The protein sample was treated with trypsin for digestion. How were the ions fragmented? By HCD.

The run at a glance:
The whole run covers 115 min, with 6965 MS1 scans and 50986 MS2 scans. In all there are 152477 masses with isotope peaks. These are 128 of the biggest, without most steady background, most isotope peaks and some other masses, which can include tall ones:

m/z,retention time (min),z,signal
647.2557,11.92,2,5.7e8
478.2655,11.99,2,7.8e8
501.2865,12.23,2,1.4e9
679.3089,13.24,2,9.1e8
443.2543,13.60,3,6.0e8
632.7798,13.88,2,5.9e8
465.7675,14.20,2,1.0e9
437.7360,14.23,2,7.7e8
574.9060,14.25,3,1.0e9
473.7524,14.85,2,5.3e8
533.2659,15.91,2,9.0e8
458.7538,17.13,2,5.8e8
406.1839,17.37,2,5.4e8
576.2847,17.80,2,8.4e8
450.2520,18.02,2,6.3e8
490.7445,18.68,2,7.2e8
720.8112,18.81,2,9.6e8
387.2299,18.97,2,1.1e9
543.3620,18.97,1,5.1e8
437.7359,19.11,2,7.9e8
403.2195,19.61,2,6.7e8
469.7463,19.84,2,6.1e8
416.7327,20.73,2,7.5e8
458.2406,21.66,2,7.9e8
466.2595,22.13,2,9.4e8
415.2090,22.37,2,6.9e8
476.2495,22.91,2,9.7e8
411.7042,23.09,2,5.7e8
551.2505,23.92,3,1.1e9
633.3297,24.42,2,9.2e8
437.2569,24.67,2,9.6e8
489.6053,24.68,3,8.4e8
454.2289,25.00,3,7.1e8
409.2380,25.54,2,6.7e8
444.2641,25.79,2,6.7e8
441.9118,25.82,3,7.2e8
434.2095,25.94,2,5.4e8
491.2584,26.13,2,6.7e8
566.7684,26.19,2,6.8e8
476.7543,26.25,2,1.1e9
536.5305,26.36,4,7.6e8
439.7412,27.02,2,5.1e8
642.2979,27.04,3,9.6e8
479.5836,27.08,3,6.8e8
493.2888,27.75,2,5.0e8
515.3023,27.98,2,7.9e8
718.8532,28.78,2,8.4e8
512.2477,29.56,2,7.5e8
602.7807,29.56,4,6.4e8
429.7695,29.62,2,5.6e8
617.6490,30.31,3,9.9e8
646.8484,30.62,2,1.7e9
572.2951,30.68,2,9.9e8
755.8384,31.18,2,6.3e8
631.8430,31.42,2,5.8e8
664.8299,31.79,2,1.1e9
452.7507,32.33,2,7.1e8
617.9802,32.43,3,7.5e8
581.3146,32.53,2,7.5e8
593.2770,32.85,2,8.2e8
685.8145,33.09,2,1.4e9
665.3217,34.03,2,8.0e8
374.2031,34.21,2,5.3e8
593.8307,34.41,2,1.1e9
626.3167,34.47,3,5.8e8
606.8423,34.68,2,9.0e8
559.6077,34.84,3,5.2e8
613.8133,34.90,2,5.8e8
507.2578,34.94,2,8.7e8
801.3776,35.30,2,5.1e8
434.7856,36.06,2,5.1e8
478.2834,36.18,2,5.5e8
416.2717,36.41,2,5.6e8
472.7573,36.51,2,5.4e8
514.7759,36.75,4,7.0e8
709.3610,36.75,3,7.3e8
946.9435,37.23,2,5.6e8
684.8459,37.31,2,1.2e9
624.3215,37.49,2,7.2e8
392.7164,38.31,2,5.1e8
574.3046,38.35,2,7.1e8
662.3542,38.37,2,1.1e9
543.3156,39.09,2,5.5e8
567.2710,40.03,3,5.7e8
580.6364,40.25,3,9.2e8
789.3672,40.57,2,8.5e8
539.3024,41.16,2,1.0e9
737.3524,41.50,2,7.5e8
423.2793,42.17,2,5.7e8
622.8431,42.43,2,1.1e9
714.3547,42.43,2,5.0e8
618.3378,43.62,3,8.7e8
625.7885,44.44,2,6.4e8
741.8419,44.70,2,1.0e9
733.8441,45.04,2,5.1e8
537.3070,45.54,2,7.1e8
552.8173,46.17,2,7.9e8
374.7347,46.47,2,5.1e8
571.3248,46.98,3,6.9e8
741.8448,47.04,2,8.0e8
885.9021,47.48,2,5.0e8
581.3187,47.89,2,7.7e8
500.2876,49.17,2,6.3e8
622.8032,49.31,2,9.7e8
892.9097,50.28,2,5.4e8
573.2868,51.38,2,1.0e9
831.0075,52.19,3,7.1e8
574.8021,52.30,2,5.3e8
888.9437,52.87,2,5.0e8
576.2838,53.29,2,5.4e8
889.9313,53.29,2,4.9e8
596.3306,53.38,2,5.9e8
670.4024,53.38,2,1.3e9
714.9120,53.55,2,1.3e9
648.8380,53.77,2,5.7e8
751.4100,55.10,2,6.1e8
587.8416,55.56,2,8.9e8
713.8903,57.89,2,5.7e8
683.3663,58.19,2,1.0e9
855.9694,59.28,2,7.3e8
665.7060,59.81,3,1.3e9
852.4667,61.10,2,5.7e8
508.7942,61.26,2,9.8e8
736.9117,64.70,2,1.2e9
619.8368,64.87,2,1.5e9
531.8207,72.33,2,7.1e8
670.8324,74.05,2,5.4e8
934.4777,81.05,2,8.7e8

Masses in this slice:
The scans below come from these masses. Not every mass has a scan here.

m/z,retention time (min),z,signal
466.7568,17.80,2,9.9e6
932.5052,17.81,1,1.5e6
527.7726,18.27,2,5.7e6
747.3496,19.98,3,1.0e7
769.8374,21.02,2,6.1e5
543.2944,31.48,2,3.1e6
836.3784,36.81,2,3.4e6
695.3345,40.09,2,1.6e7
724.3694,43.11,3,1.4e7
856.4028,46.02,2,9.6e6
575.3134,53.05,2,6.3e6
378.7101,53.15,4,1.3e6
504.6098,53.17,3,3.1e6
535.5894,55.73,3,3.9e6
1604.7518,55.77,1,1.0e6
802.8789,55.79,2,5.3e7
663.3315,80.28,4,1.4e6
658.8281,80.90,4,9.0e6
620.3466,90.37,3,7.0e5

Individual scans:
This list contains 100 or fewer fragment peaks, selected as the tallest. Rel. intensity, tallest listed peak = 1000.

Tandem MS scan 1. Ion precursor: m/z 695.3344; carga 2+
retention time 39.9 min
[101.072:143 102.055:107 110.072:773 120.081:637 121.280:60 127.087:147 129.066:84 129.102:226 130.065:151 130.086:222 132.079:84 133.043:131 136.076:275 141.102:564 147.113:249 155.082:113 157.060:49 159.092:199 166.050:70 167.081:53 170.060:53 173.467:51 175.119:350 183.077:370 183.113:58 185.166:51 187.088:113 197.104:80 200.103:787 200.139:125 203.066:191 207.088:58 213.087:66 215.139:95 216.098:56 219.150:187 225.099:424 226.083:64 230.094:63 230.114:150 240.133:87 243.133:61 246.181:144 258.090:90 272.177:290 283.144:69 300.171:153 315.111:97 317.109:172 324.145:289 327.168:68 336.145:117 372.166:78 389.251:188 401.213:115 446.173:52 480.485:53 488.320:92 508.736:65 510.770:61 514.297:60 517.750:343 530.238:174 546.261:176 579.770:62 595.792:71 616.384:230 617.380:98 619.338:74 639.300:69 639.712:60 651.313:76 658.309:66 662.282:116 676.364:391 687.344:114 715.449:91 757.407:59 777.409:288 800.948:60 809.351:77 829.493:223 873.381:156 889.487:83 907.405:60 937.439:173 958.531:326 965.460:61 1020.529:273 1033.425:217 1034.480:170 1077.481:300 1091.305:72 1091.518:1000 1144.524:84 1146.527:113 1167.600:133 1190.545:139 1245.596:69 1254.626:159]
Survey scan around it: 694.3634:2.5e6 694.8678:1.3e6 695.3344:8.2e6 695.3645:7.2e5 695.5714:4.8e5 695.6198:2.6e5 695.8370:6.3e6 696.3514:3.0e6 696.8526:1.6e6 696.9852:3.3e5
Likeliest peptide: AQIGFSQQHMDK
Confidence: almost certain
Close rivals: -
Peak assignments: 147.11 (y1+), 530.24 (y4+), 658.31 (y5+), 873.38 (y7+), 1077.48 (y9+), 1190.55 (y10+), 595.79 (y10++), 200.10 (b2+), 129.10 (y1-H2O+), 130.09 (y1-NH3+), 651.31 (y11-NH3++), 183.08 (b2-NH3+), 101.07 (immonium Q), 110.07 (immonium H), 120.08 (immonium F)

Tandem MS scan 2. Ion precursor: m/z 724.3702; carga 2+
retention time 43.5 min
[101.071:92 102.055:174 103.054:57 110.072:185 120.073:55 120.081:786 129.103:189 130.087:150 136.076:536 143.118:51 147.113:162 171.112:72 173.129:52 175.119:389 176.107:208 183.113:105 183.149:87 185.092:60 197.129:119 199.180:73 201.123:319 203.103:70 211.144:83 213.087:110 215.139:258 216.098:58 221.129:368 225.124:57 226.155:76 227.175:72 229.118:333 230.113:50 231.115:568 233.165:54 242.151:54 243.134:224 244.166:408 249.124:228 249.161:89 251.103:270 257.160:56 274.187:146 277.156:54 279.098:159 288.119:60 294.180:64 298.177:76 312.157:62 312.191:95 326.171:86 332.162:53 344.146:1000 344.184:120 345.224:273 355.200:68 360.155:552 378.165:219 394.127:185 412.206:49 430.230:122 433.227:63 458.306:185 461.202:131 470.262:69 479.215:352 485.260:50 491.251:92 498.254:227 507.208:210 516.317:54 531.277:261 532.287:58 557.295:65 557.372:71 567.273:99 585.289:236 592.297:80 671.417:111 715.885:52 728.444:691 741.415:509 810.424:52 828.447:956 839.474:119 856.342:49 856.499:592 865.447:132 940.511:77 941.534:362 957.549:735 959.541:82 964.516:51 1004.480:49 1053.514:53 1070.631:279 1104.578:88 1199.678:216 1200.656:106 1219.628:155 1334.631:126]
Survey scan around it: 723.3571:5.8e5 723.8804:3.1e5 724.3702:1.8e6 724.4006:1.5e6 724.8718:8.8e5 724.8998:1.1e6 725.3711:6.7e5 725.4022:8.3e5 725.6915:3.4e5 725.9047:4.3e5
Likeliest peptide: IDDYISPITGEPK
Confidence: almost certain
Close rivals: -
Peak assignments: 147.11 (y1+), 244.17 (y2+), 430.23 (y4+), 531.28 (y5+), 741.42 (y7+), 828.45 (y8+), 941.53 (y9+), 1219.63 (y11+), 229.12 (b2+), 344.15 (b3+), 507.21 (b4+), 129.10 (y1-H2O+), 130.09 (y1-NH3+), 226.16 (y2-H2O+), 355.20 (y3-H2O+), 201.12 (a2+), 479.22 (a4+), 288.12 (TGE internal), 294.18 (PIT-H2O internal), 298.18 (ISP internal), 312.19 (PIT internal), 394.13 (DDY internal), 498.25 (PITGE internal), 102.06 (immonium E), 136.08 (immonium Y)
Probable second peptide in the scan: FTELTQGNVIAVR, 2+, precursor 724.40. Ions: 175.12 (y1+), 249.12 (b2+), 274.19 (y2+), 345.22 (y3+), 378.17 (b3+), 458.31 (y4+), 491.25 (b4+), 592.30 (b5+), 671.42 (y6+), 728.44 (y7+), 856.50 (y8+), 957.55 (y9+), 1070.63 (y10+), 1199.68 (y11+)

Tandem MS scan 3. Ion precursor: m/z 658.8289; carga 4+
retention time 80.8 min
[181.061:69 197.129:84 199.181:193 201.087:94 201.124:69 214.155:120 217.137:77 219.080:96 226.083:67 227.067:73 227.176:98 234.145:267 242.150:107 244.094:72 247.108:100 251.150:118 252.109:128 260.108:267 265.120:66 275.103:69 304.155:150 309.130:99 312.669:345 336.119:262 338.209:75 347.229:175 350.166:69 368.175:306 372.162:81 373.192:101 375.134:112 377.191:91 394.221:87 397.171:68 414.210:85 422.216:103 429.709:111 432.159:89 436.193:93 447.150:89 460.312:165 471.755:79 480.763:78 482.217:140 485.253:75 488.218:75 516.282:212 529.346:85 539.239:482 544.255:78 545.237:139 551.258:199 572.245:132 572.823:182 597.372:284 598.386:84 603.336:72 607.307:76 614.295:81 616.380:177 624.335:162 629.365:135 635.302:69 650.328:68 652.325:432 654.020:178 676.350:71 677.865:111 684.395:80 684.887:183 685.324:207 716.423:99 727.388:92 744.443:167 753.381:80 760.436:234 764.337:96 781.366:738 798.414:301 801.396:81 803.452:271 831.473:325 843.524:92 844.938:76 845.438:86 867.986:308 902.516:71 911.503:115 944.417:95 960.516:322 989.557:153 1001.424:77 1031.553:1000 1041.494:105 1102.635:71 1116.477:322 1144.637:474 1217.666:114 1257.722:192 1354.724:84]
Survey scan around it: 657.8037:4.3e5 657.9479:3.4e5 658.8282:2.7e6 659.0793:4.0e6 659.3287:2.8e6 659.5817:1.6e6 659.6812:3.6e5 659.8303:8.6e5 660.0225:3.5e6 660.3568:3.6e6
Likeliest peptide: MVHNGIEYGDMQLIAEAYHLLSK
Confidence: almost certain
Close rivals: -
Peak assignments: 234.15 (y2+), 347.23 (y3+), 460.31 (y4+), 597.37 (y5+), 760.44 (y6+), 831.47 (y7+), 960.52 (y8+), 480.76 (y8++), 1031.55 (y9+), 516.28 (y9++), 1144.64 (y10+), 572.82 (y10++), 1257.72 (y11+), 629.37 (y11++), 844.94 (y15++), 801.40 (y21+++), 368.18 (b3+), 482.22 (b4+), 539.24 (b5+), 652.33 (b6+), 781.37 (b7+), 1116.48 (b10+), 471.76 (y8-H2O++), 684.89 (y12-NH3++), 350.17 (b3-H2O+), 635.30 (b6-NH3+), 764.34 (b7-NH3+), 199.18 (LI-CO internal), 201.09 (AE internal), 201.12 (LS internal), 214.16 (QL-CO internal), 227.18 (LI internal), 242.15 (QL internal), 251.15 (HL internal), 252.11 (HN internal), 260.11 (MQ internal), 309.13 (HNG internal), 336.12 (YGD internal), 373.19 (MQL internal), 375.13 (DMQ internal), 422.22 (HNGI internal), 485.25 (AYHL internal), 488.22 (DMQL internal), 845.44 (y15++ M+1)

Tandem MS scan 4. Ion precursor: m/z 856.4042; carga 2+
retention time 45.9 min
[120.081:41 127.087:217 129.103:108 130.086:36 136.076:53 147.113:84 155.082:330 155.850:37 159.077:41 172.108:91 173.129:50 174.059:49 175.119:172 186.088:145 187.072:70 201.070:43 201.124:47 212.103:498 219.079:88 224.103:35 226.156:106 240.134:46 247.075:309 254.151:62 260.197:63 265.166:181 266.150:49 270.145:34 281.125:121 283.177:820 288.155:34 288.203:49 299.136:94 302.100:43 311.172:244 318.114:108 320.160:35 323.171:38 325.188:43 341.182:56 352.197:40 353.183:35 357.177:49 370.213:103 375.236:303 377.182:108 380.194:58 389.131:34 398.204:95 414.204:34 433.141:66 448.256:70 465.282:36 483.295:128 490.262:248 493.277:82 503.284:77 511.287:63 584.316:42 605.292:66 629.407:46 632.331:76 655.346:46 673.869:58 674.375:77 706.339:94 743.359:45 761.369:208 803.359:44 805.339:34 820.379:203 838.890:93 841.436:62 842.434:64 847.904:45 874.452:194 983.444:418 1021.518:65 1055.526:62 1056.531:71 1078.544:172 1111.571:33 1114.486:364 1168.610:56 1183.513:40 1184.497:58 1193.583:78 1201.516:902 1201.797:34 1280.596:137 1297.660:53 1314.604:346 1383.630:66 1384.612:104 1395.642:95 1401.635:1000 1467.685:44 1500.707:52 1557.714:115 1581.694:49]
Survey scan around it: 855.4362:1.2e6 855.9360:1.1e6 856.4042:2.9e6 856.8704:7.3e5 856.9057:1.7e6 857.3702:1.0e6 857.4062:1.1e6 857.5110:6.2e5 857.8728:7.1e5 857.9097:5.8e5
Likeliest peptide: GPGVSLSMYNTDDSIR
Confidence: almost certain
Close rivals: -
Peak assignments: 175.12 (y1+), 288.20 (y2+), 375.24 (y3+), 490.26 (y4+), 605.29 (y5+), 706.34 (y6+), 820.38 (y7+), 983.44 (y8+), 1114.49 (y9+), 1201.52 (y10+), 1314.60 (y11+), 1401.64 (y12+), 1500.71 (y13+), 1557.71 (y14+), 155.08 (b2+), 212.10 (b3+), 311.17 (b4+), 398.20 (b5+), 511.29 (b6+), 803.36 (y7-NH3+), 1183.51 (y10-H2O+), 1184.50 (y10-NH3+), 1383.63 (y12-H2O+), 1384.61 (y12-NH3+), 380.19 (b5-H2O+), 493.28 (b6-H2O+), 127.09 (a2+), 283.18 (a4+), 483.30 (a6+), 173.13 (SL-CO internal), 201.07 (SM-H2O internal), 201.12 (SL internal), 219.08 (SM internal), 254.15 (PGV internal), 270.15 (SLS-H2O internal), 288.16 (SLS internal), 341.18 (PGVS internal), 136.08 (immonium Y)
Probable second peptide in the scan: ANVEQLDVWASNVHK, 2+, precursor 855.44. Ions: 147.11 (y1+), 186.09 (b2+), 584.32 (y5+), 655.35 (b6+), 841.44 (y7+), 1055.53 (y9+), 1168.61 (y10+)

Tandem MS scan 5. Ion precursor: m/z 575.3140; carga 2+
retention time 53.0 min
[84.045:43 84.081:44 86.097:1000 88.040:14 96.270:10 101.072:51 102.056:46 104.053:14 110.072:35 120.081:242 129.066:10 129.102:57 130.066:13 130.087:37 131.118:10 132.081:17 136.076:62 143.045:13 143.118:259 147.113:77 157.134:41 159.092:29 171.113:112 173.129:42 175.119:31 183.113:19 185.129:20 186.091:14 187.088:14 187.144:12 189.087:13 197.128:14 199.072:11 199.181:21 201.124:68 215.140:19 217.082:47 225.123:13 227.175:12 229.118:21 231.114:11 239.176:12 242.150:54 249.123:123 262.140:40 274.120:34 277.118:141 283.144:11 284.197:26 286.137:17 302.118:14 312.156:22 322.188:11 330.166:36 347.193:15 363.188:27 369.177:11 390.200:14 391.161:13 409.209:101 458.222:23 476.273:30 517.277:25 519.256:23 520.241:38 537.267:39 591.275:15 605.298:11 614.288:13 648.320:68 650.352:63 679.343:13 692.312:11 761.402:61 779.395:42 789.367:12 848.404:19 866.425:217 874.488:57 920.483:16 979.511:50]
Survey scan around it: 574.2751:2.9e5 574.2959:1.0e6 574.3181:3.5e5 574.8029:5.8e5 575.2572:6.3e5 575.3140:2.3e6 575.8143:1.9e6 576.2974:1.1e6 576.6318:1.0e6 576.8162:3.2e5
Likeliest peptide: IGLSSQELFR
Confidence: more likely than not
Close rivals: -
Peak assignments: 175.12 (y1+), 322.19 (y2+), 779.40 (y6+), 390.20 (y6++), 866.43 (y7+), 979.51 (y8+), 171.11 (b2+), 284.20 (b3+), 761.40 (y6-H2O+), 143.12 (a2+), 173.13 (LS-CO internal), 183.11 (LS-H2O internal), 201.12 (LS internal), 458.22 (SQEL internal), 84.05 (immonium E-H2O), 86.10 (immonium L/I), 101.07 (immonium Q), 102.06 (immonium E), 120.08 (immonium F)

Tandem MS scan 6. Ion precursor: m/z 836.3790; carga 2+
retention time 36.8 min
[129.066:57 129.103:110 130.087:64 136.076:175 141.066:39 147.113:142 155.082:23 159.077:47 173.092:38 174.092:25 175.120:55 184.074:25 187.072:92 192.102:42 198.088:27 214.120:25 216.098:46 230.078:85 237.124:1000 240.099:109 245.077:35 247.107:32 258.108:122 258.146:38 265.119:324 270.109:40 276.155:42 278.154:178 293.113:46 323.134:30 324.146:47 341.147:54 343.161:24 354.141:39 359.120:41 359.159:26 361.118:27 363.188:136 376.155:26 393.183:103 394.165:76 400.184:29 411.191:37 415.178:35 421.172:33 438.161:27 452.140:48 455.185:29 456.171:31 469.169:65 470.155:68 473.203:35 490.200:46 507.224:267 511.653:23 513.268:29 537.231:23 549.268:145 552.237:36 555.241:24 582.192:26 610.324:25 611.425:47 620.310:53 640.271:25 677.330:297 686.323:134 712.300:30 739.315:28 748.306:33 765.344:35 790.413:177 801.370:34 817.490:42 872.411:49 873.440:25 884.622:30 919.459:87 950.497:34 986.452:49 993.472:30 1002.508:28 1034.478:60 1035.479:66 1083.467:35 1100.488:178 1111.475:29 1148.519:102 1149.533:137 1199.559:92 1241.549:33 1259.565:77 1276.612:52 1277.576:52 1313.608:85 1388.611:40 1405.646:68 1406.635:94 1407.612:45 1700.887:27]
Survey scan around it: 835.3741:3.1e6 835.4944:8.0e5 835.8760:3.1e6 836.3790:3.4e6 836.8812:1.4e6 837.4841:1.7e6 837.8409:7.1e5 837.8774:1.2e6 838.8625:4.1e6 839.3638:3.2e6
Likeliest peptide: ADATNVNNWHWSEK
Confidence: almost certain
Close rivals: -
Peak assignments: 147.11 (y1+), 276.16 (y2+), 363.19 (y3+), 549.27 (y4+), 872.41 (y6+), 1100.49 (y8+), 1199.56 (y9+), 1313.61 (y10+), 187.07 (b2+), 258.11 (b3+), 359.16 (b4+), 473.20 (b5+), 686.32 (b7+), 986.45 (b9+), 129.10 (y1-H2O+), 130.09 (y1-NH3+), 258.15 (y2-H2O+), 1083.47 (y8-NH3+), 240.10 (b3-H2O+), 341.15 (b4-H2O+), 455.19 (b5-H2O+), 456.17 (b5-NH3+), 555.24 (b6-NH3+), 159.08 (a2+), 552.24 (NNWH internal)

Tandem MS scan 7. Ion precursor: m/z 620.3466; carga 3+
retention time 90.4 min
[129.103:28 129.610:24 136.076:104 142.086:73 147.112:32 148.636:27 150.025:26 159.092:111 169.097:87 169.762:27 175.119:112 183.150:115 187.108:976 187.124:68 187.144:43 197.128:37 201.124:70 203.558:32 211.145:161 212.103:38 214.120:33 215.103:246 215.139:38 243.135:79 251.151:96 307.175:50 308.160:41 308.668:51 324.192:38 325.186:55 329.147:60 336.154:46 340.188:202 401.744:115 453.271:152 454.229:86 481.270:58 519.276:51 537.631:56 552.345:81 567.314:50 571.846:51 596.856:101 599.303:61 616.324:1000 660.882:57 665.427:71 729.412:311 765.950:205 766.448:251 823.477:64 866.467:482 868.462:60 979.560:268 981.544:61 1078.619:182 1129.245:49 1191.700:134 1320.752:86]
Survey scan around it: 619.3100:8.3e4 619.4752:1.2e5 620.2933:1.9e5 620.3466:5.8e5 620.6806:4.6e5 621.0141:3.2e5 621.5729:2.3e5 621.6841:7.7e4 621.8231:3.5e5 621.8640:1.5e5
Likeliest peptide: DVNPLEIVLHLPALC(+57.02)R
Confidence: almost certain
Close rivals: -
Peak assignments: 175.12 (y1+), 519.28 (y4+), 616.32 (y5+), 308.67 (y5++), 729.41 (y6+), 866.47 (y7+), 979.56 (y8+), 1078.62 (y9+), 1191.70 (y10+), 1320.75 (y11+), 660.88 (y11++), 765.95 (y13++), 215.10 (b2+), 329.15 (b3+), 599.30 (y5-NH3+), 187.11 (a2+), 169.10 (PA internal), 183.15 (PL-CO internal), 211.15 (PL internal), 212.10 (NP internal), 214.12 (VN internal), 215.14 (LE-CO internal), 243.14 (LE internal), 251.15 (LH internal), 325.19 (NPL internal), 340.19 (PLE internal), 453.27 (PLEI internal), 454.23 (NPLE internal), 552.35 (PLEIV internal), 665.43 (PLEIVL internal), 766.45 (y13++ M+1)

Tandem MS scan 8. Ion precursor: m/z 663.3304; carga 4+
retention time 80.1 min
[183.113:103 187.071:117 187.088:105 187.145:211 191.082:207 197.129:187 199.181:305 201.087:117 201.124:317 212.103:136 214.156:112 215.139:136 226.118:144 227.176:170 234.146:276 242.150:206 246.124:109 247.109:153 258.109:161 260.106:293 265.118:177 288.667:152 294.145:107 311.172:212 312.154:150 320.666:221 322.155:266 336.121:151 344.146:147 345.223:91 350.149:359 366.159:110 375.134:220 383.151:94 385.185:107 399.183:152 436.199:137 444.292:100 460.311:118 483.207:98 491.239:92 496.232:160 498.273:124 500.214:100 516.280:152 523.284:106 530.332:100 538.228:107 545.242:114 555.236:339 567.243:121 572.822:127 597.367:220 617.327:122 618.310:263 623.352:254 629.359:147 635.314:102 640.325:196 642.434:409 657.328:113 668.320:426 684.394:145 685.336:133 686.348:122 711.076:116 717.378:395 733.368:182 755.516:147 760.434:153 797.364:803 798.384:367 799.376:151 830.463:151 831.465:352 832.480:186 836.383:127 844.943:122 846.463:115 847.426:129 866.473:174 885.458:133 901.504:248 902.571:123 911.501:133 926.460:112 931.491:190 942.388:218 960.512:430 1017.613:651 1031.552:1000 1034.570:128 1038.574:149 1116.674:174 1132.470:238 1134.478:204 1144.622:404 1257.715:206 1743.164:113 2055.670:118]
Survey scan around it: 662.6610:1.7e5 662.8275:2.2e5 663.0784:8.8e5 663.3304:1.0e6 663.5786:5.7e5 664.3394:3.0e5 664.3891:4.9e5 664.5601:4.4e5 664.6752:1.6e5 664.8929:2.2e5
Likeliest peptide: M(+15.99)VHNGIEYGDMQLIAEAYHLLSK selected as M+2
Confidence: almost certain
Close rivals: -
Peak assignments: 234.15 (y2+), 460.31 (y4+), 597.37 (y5+), 760.43 (y6+), 831.47 (y7+), 960.51 (y8+), 1031.55 (y9+), 516.28 (y9++), 1144.62 (y10+), 572.82 (y10++), 1257.72 (y11+), 629.36 (y11++), 844.94 (y15++), 926.46 (y16++), 247.11 (b2+), 555.24 (b5+), 668.32 (b6+), 797.36 (b7+), 399.18 (b7++), 1132.47 (b10+), 684.39 (y12-H2O++), 183.11 (b2-CH4SO+), 366.16 (b3-H2O+), 500.21 (b9-H2O++), 836.38 (b15-NH3++), 640.33 (a6+), 336.12 (YGD internal), 375.13 (DMQ internal)

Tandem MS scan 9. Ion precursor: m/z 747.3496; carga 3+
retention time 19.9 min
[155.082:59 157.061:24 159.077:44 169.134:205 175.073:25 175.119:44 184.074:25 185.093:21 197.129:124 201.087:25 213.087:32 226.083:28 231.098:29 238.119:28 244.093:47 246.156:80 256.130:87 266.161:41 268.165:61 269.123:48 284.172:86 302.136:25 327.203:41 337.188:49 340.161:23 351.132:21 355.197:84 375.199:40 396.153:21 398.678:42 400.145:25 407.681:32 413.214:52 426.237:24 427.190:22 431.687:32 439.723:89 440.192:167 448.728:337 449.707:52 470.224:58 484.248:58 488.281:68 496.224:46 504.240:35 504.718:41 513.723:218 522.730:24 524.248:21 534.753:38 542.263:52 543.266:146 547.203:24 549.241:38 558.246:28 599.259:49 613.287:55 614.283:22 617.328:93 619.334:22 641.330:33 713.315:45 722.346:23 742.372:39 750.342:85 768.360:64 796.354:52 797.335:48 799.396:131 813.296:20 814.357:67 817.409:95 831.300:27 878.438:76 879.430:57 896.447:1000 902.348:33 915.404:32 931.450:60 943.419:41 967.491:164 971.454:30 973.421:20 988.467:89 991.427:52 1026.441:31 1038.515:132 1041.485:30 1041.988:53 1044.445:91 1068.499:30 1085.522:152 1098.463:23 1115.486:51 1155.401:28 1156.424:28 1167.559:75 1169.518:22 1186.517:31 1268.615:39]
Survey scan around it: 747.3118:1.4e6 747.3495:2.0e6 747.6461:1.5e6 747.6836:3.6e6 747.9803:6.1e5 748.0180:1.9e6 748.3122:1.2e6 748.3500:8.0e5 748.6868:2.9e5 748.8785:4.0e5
Likeliest peptide: none found

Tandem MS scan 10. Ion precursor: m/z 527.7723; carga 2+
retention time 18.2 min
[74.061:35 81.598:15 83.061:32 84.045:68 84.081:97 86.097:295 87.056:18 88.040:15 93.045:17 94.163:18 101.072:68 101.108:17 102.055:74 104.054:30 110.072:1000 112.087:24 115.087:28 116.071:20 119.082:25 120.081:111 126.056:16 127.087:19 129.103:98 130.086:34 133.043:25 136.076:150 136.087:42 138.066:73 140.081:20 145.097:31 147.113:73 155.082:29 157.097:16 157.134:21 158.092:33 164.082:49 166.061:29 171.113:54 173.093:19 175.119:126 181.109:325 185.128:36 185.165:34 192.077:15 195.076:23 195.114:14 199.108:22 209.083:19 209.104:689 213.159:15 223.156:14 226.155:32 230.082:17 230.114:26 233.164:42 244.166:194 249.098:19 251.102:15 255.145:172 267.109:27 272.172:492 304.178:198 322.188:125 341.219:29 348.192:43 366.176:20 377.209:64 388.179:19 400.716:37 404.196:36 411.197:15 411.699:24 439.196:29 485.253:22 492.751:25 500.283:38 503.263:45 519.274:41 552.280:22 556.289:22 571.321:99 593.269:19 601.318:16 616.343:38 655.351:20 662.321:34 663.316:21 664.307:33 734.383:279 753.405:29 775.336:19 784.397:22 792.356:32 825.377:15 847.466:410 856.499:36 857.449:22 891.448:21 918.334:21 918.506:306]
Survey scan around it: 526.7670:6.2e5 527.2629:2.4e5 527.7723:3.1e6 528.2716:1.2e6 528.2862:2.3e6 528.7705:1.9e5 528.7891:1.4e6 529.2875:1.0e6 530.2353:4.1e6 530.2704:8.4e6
Likeliest peptide: ATEHIVC(+57.02)PK
Confidence: highly likely
Close rivals: -
Peak assignments: 147.11 (y1+), 244.17 (y2+), 404.20 (y3+), 503.26 (y4+), 616.34 (y5+), 753.41 (y6+), 377.21 (y6++), 173.09 (b2+), 439.20 (b4+), 552.28 (b5+), 129.10 (y1-H2O+), 130.09 (y1-NH3+), 226.16 (y2-H2O+), 485.25 (y4-H2O+), 155.08 (b2-H2O+), 145.10 (a2+), 411.20 (a4+), 74.06 (immonium T), 84.05 (immonium E-H2O), 84.08 (immonium K-NH3), 86.10 (immonium L/I), 101.11 (immonium K), 102.06 (immonium E), 110.07 (immonium H), 133.04 (immonium C(cam))

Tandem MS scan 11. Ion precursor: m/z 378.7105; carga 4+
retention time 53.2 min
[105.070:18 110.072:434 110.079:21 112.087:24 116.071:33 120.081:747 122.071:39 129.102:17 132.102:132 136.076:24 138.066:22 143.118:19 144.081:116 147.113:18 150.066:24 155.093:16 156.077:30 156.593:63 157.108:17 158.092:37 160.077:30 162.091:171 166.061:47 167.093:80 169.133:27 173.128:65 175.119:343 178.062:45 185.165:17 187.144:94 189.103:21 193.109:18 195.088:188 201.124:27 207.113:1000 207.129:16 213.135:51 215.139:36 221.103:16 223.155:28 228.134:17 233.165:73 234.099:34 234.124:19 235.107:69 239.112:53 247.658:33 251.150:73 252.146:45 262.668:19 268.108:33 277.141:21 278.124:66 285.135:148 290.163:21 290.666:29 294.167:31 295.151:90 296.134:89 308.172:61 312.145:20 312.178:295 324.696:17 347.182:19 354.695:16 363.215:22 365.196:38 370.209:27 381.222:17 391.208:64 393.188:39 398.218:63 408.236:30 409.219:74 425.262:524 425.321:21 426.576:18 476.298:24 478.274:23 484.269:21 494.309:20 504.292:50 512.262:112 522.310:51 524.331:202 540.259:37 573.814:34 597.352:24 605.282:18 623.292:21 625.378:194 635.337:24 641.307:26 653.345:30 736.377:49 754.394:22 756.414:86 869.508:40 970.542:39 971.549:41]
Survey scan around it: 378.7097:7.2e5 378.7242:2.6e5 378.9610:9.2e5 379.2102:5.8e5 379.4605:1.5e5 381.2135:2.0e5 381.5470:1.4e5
Likeliest peptide: SFIGHTLMTVLHR
Confidence: almost certain
Close rivals: -
Peak assignments: 175.12 (y1+), 312.18 (y2+), 156.59 (y2++), 425.26 (y3+), 213.14 (y3++), 524.33 (y4+), 262.67 (y4++), 625.38 (y5+), 869.51 (y7+), 970.54 (y8+), 426.58 (y11+++), 235.11 (b2+), 157.11 (y1-H2O+), 158.09 (y1-NH3+), 294.17 (y2-H2O+), 295.15 (y2-NH3+), 408.24 (y3-NH3+), 573.81 (y10-H2O++), 207.11 (a2+), 756.41 (precursor++), 167.09 (GH-CO internal), 173.13 (TV-CO internal), 187.14 (TL-CO internal), 195.09 (GH internal), 201.12 (TV internal), 215.14 (TL internal), 221.10 (HT-H2O internal), 223.16 (LH-CO internal), 239.11 (HT internal), 251.15 (LH internal), 278.12 (GHT-H2O internal), 296.13 (GHT internal), 308.17 (IGH internal), 409.22 (IGHT internal), 110.07 (immonium H), 112.09 (immonium R-NH3), 120.08 (immonium F), 971.55 (y8+ M+1)

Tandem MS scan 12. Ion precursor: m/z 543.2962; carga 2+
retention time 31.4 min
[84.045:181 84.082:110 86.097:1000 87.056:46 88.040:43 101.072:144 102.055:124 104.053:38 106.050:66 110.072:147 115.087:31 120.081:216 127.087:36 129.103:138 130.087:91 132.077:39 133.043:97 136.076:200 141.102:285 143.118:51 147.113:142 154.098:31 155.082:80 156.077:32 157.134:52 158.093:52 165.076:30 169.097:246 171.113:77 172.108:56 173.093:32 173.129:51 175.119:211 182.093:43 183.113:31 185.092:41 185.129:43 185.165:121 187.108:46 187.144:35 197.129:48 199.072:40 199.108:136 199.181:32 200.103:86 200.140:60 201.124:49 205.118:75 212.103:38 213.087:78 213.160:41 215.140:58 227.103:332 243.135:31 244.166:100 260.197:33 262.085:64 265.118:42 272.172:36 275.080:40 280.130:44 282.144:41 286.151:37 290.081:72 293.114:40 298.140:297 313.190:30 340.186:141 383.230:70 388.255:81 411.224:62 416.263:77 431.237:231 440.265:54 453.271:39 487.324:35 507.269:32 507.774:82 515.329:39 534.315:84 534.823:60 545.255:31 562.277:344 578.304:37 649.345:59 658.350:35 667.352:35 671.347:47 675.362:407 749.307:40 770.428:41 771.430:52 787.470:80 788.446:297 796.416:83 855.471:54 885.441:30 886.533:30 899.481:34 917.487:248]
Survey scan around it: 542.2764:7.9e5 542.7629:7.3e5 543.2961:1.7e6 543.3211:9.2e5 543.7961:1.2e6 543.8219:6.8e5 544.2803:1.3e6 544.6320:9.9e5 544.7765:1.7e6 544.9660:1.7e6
Likeliest peptide: APEILMGAQR
Confidence: almost certain
Close rivals: -
Peak assignments: 175.12 (y1+), 431.24 (y4+), 562.28 (y5+), 675.36 (y6+), 788.45 (y7+), 917.49 (y8+), 507.77 (y9++), 169.10 (b2+), 298.14 (b3+), 411.22 (b4+), 158.09 (y1-NH3+), 286.15 (y2-NH3+), 545.26 (y5-NH3+), 899.48 (y8-H2O+), 280.13 (b3-H2O+), 141.10 (a2+), 383.23 (a4+), 172.11 (AQ-CO internal), 199.11 (PE-CO internal), 200.10 (AQ internal), 215.14 (EI-CO internal), 227.10 (PE internal), 243.14 (EI internal), 340.19 (PEI internal), 453.27 (PEIL internal), 84.05 (immonium E-H2O), 86.10 (immonium L/I), 101.07 (immonium Q), 102.06 (immonium E), 104.05 (immonium M)

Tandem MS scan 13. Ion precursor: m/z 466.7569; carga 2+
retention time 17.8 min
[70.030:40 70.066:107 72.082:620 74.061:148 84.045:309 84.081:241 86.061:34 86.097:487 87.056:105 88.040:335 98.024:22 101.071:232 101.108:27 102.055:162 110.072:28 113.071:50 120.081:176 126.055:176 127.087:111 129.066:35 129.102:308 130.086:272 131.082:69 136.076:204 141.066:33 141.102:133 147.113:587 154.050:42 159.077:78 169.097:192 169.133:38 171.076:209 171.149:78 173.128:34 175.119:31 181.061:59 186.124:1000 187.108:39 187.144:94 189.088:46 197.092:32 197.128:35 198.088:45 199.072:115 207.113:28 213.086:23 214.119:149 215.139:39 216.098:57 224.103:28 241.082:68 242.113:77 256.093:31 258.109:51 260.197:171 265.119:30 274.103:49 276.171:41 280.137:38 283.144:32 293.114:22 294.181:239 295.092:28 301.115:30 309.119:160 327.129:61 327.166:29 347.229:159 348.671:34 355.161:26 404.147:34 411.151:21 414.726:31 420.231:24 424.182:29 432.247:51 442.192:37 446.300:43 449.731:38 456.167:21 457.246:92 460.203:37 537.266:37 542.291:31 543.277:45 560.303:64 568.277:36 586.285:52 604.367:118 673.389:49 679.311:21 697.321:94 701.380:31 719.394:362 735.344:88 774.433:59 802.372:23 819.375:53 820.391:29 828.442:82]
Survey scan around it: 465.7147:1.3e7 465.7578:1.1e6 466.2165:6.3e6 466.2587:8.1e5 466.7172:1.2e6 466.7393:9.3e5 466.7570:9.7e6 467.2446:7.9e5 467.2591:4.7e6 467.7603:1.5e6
Likeliest peptide: NVDGTVSIK
Confidence: almost certain
Close rivals: -
Peak assignments: 147.11 (y1+), 260.20 (y2+), 347.23 (y3+), 446.30 (y4+), 604.37 (y6+), 719.39 (y7+), 214.12 (b2+), 586.29 (b6+), 129.10 (y1-H2O+), 130.09 (y1-NH3+), 215.14 (y4-NH3++), 701.38 (y7-H2O+), 197.09 (b2-NH3+), 568.28 (b6-H2O+), 87.06 (a1+), 186.12 (a2+), 131.08 (GT-CO internal), 141.07 (GT-H2O internal), 159.08 (GT internal), 169.10 (VS-H2O internal), 187.11 (VS internal), 256.09 (DGT-H2O internal), 274.10 (DGT internal), 72.08 (immonium V), 74.06 (immonium T), 84.08 (immonium K-NH3), 86.10 (immonium L/I), 88.04 (immonium D), 101.11 (immonium K)

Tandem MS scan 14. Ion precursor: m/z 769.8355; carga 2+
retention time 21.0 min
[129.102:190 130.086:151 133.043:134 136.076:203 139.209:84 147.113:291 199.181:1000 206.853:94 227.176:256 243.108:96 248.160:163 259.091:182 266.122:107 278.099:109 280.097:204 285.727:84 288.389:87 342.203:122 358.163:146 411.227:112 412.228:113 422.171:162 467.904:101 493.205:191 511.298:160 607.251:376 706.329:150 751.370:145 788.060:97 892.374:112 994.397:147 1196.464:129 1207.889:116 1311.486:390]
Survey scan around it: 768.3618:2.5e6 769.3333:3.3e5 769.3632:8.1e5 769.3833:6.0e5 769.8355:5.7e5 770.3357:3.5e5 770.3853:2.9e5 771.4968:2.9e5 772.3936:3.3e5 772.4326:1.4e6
Likeliest peptide: LIDSDC(+57.02)QVNAC(+57.02)DK selected as M+1
Confidence: almost certain
Close rivals: -
Peak assignments: 147.11 (y1+), 422.17 (y3+), 493.21 (y4+), 607.25 (y5+), 706.33 (y6+), 994.40 (y8+), 1196.46 (y10+), 1311.49 (y11+), 227.18 (b2+), 342.20 (b3+), 129.10 (y1-H2O+), 130.09 (y1-NH3+), 411.23 (b4-H2O+), 199.18 (a2+), 133.04 (immonium C(cam))

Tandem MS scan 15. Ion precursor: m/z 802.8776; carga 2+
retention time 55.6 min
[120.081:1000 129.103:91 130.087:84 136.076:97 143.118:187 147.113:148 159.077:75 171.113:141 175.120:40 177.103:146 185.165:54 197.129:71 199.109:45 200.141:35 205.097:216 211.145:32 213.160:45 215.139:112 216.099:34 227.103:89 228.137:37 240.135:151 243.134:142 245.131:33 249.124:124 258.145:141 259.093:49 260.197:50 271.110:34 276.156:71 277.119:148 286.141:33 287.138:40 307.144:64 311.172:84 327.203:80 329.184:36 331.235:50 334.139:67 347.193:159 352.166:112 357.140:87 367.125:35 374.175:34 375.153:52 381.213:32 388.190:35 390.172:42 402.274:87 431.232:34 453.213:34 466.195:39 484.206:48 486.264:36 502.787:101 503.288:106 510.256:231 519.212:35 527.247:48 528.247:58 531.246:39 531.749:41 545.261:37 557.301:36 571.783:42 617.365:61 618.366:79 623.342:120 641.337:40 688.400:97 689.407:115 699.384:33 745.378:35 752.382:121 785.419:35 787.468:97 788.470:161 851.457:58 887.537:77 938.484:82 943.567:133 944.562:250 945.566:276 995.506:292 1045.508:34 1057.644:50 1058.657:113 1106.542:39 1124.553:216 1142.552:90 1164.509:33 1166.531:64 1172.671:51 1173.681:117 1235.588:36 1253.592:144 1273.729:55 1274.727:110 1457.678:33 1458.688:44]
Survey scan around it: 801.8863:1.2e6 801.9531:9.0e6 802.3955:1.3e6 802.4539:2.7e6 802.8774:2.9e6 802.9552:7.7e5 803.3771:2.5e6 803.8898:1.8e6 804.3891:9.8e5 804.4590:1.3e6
Likeliest peptide: FGFEEGSVELYAEK
Confidence: almost certain
Close rivals: -
Peak assignments: 147.11 (y1+), 276.16 (y2+), 347.19 (y3+), 510.26 (y4+), 623.34 (y5+), 752.38 (y6+), 851.46 (y7+), 938.48 (y8+), 995.51 (y9+), 1124.55 (y10+), 1253.59 (y11+), 1457.68 (y13+), 205.10 (b2+), 352.17 (b3+), 129.10 (y1-H2O+), 130.09 (y1-NH3+), 258.15 (y2-H2O+), 329.18 (y3-H2O+), 1106.54 (y10-H2O+), 1235.59 (y11-H2O+), 177.10 (a2+), 334.14 (GFE internal), 120.08 (immonium F), 136.08 (immonium Y), 1458.69 (y13+ M+1)

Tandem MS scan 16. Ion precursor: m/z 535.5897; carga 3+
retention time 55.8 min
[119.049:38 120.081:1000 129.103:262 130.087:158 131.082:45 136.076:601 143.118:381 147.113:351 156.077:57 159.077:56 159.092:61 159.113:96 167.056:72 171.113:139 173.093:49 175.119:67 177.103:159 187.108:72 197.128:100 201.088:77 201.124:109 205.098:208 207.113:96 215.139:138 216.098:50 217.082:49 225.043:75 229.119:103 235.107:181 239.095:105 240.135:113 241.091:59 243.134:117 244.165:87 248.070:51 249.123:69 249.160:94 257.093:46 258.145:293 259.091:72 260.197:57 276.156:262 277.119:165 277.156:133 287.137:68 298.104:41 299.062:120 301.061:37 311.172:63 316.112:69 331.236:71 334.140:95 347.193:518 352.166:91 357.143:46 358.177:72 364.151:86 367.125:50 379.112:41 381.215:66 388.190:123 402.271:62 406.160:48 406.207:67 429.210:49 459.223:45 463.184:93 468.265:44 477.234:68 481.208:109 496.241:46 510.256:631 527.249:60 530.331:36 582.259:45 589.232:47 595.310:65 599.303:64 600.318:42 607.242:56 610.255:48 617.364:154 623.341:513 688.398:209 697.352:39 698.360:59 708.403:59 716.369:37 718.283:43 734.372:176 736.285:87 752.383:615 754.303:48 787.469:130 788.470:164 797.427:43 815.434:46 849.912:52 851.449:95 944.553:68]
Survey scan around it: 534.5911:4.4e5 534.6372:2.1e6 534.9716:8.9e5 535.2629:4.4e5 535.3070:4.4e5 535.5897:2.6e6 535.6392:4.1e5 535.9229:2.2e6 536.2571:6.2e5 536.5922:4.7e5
The same neutral mass as scan 15, in a different charge state and at about the same time. Shared peaks include that scan's b3+, y1+, y2+, y3+, y4+, y5+, y6+ and y7+.
Likeliest peptide: FGFEEGSVELYAEK
Confidence: almost certain
Close rivals: -
Peak assignments: 147.11 (y1+), 276.16 (y2+), 347.19 (y3+), 510.26 (y4+), 623.34 (y5+), 752.38 (y6+), 851.45 (y7+), 205.10 (b2+), 352.17 (b3+), 481.21 (b4+), 610.26 (b5+), 754.30 (b7+), 129.10 (y1-H2O+), 130.09 (y1-NH3+), 258.15 (y2-H2O+), 734.37 (y6-H2O+), 177.10 (a2+), 582.26 (a5+), 159.11 (SV-CO internal), 173.09 (AE-CO internal), 187.11 (SV internal), 201.09 (AE internal), 201.12 (VE-CO internal), 207.11 (YA-CO internal), 215.14 (EL-CO internal), 229.12 (VE internal), 235.11 (YA internal), 243.13 (EL internal), 249.12 (FE-CO internal), 249.16 (LY-CO internal), 259.09 (EE internal), 277.12 (FE internal), 277.16 (LY internal), 298.10 (EEG-H2O internal), 316.11 (EEG internal), 334.14 (GFE internal), 364.15 (YAE internal), 406.16 (FEE internal), 463.18 (GFEE internal), 477.23 (ELYA internal), 120.08 (immonium F), 136.08 (immonium Y)
Probable second peptide in the scan: GLSATDLGVVASQAALK, 3+, precursor 534.30. Ions: 171.11 (b2+), 260.20 (y2+), 331.24 (y3+), 402.27 (y4+), 530.33 (y5+), 617.36 (y6+), 688.40 (y7+), 787.47 (y8+)

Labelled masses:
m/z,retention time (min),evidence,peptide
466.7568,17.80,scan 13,NVDGTVSIK
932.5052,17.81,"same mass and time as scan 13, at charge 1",NVDGTVSIK
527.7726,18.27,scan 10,ATEHIVC(+57.02)PK
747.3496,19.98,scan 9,unlabelled
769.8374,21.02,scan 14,LIDSDC(+57.02)QVNAC(+57.02)DK selected as M+1
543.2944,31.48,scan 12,APEILMGAQR
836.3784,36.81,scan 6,ADATNVNNWHWSEK
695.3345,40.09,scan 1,AQIGFSQQHMDK
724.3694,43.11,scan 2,IDDYISPITGEPK
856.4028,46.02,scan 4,GPGVSLSMYNTDDSIR
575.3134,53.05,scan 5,IGLSSQELFR (uncertain)
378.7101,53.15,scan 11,SFIGHTLMTVLHR
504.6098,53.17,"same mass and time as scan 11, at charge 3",SFIGHTLMTVLHR
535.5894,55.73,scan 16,FGFEEGSVELYAEK
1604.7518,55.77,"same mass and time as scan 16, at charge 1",FGFEEGSVELYAEK
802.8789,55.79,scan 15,FGFEEGSVELYAEK
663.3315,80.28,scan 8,M(+15.99)VHNGIEYGDMQLIAEAYHLLSK selected as M+2
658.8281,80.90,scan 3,MVHNGIEYGDMQLIAEAYHLLSK
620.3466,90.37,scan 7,DVNPLEIVLHLPALC(+57.02)R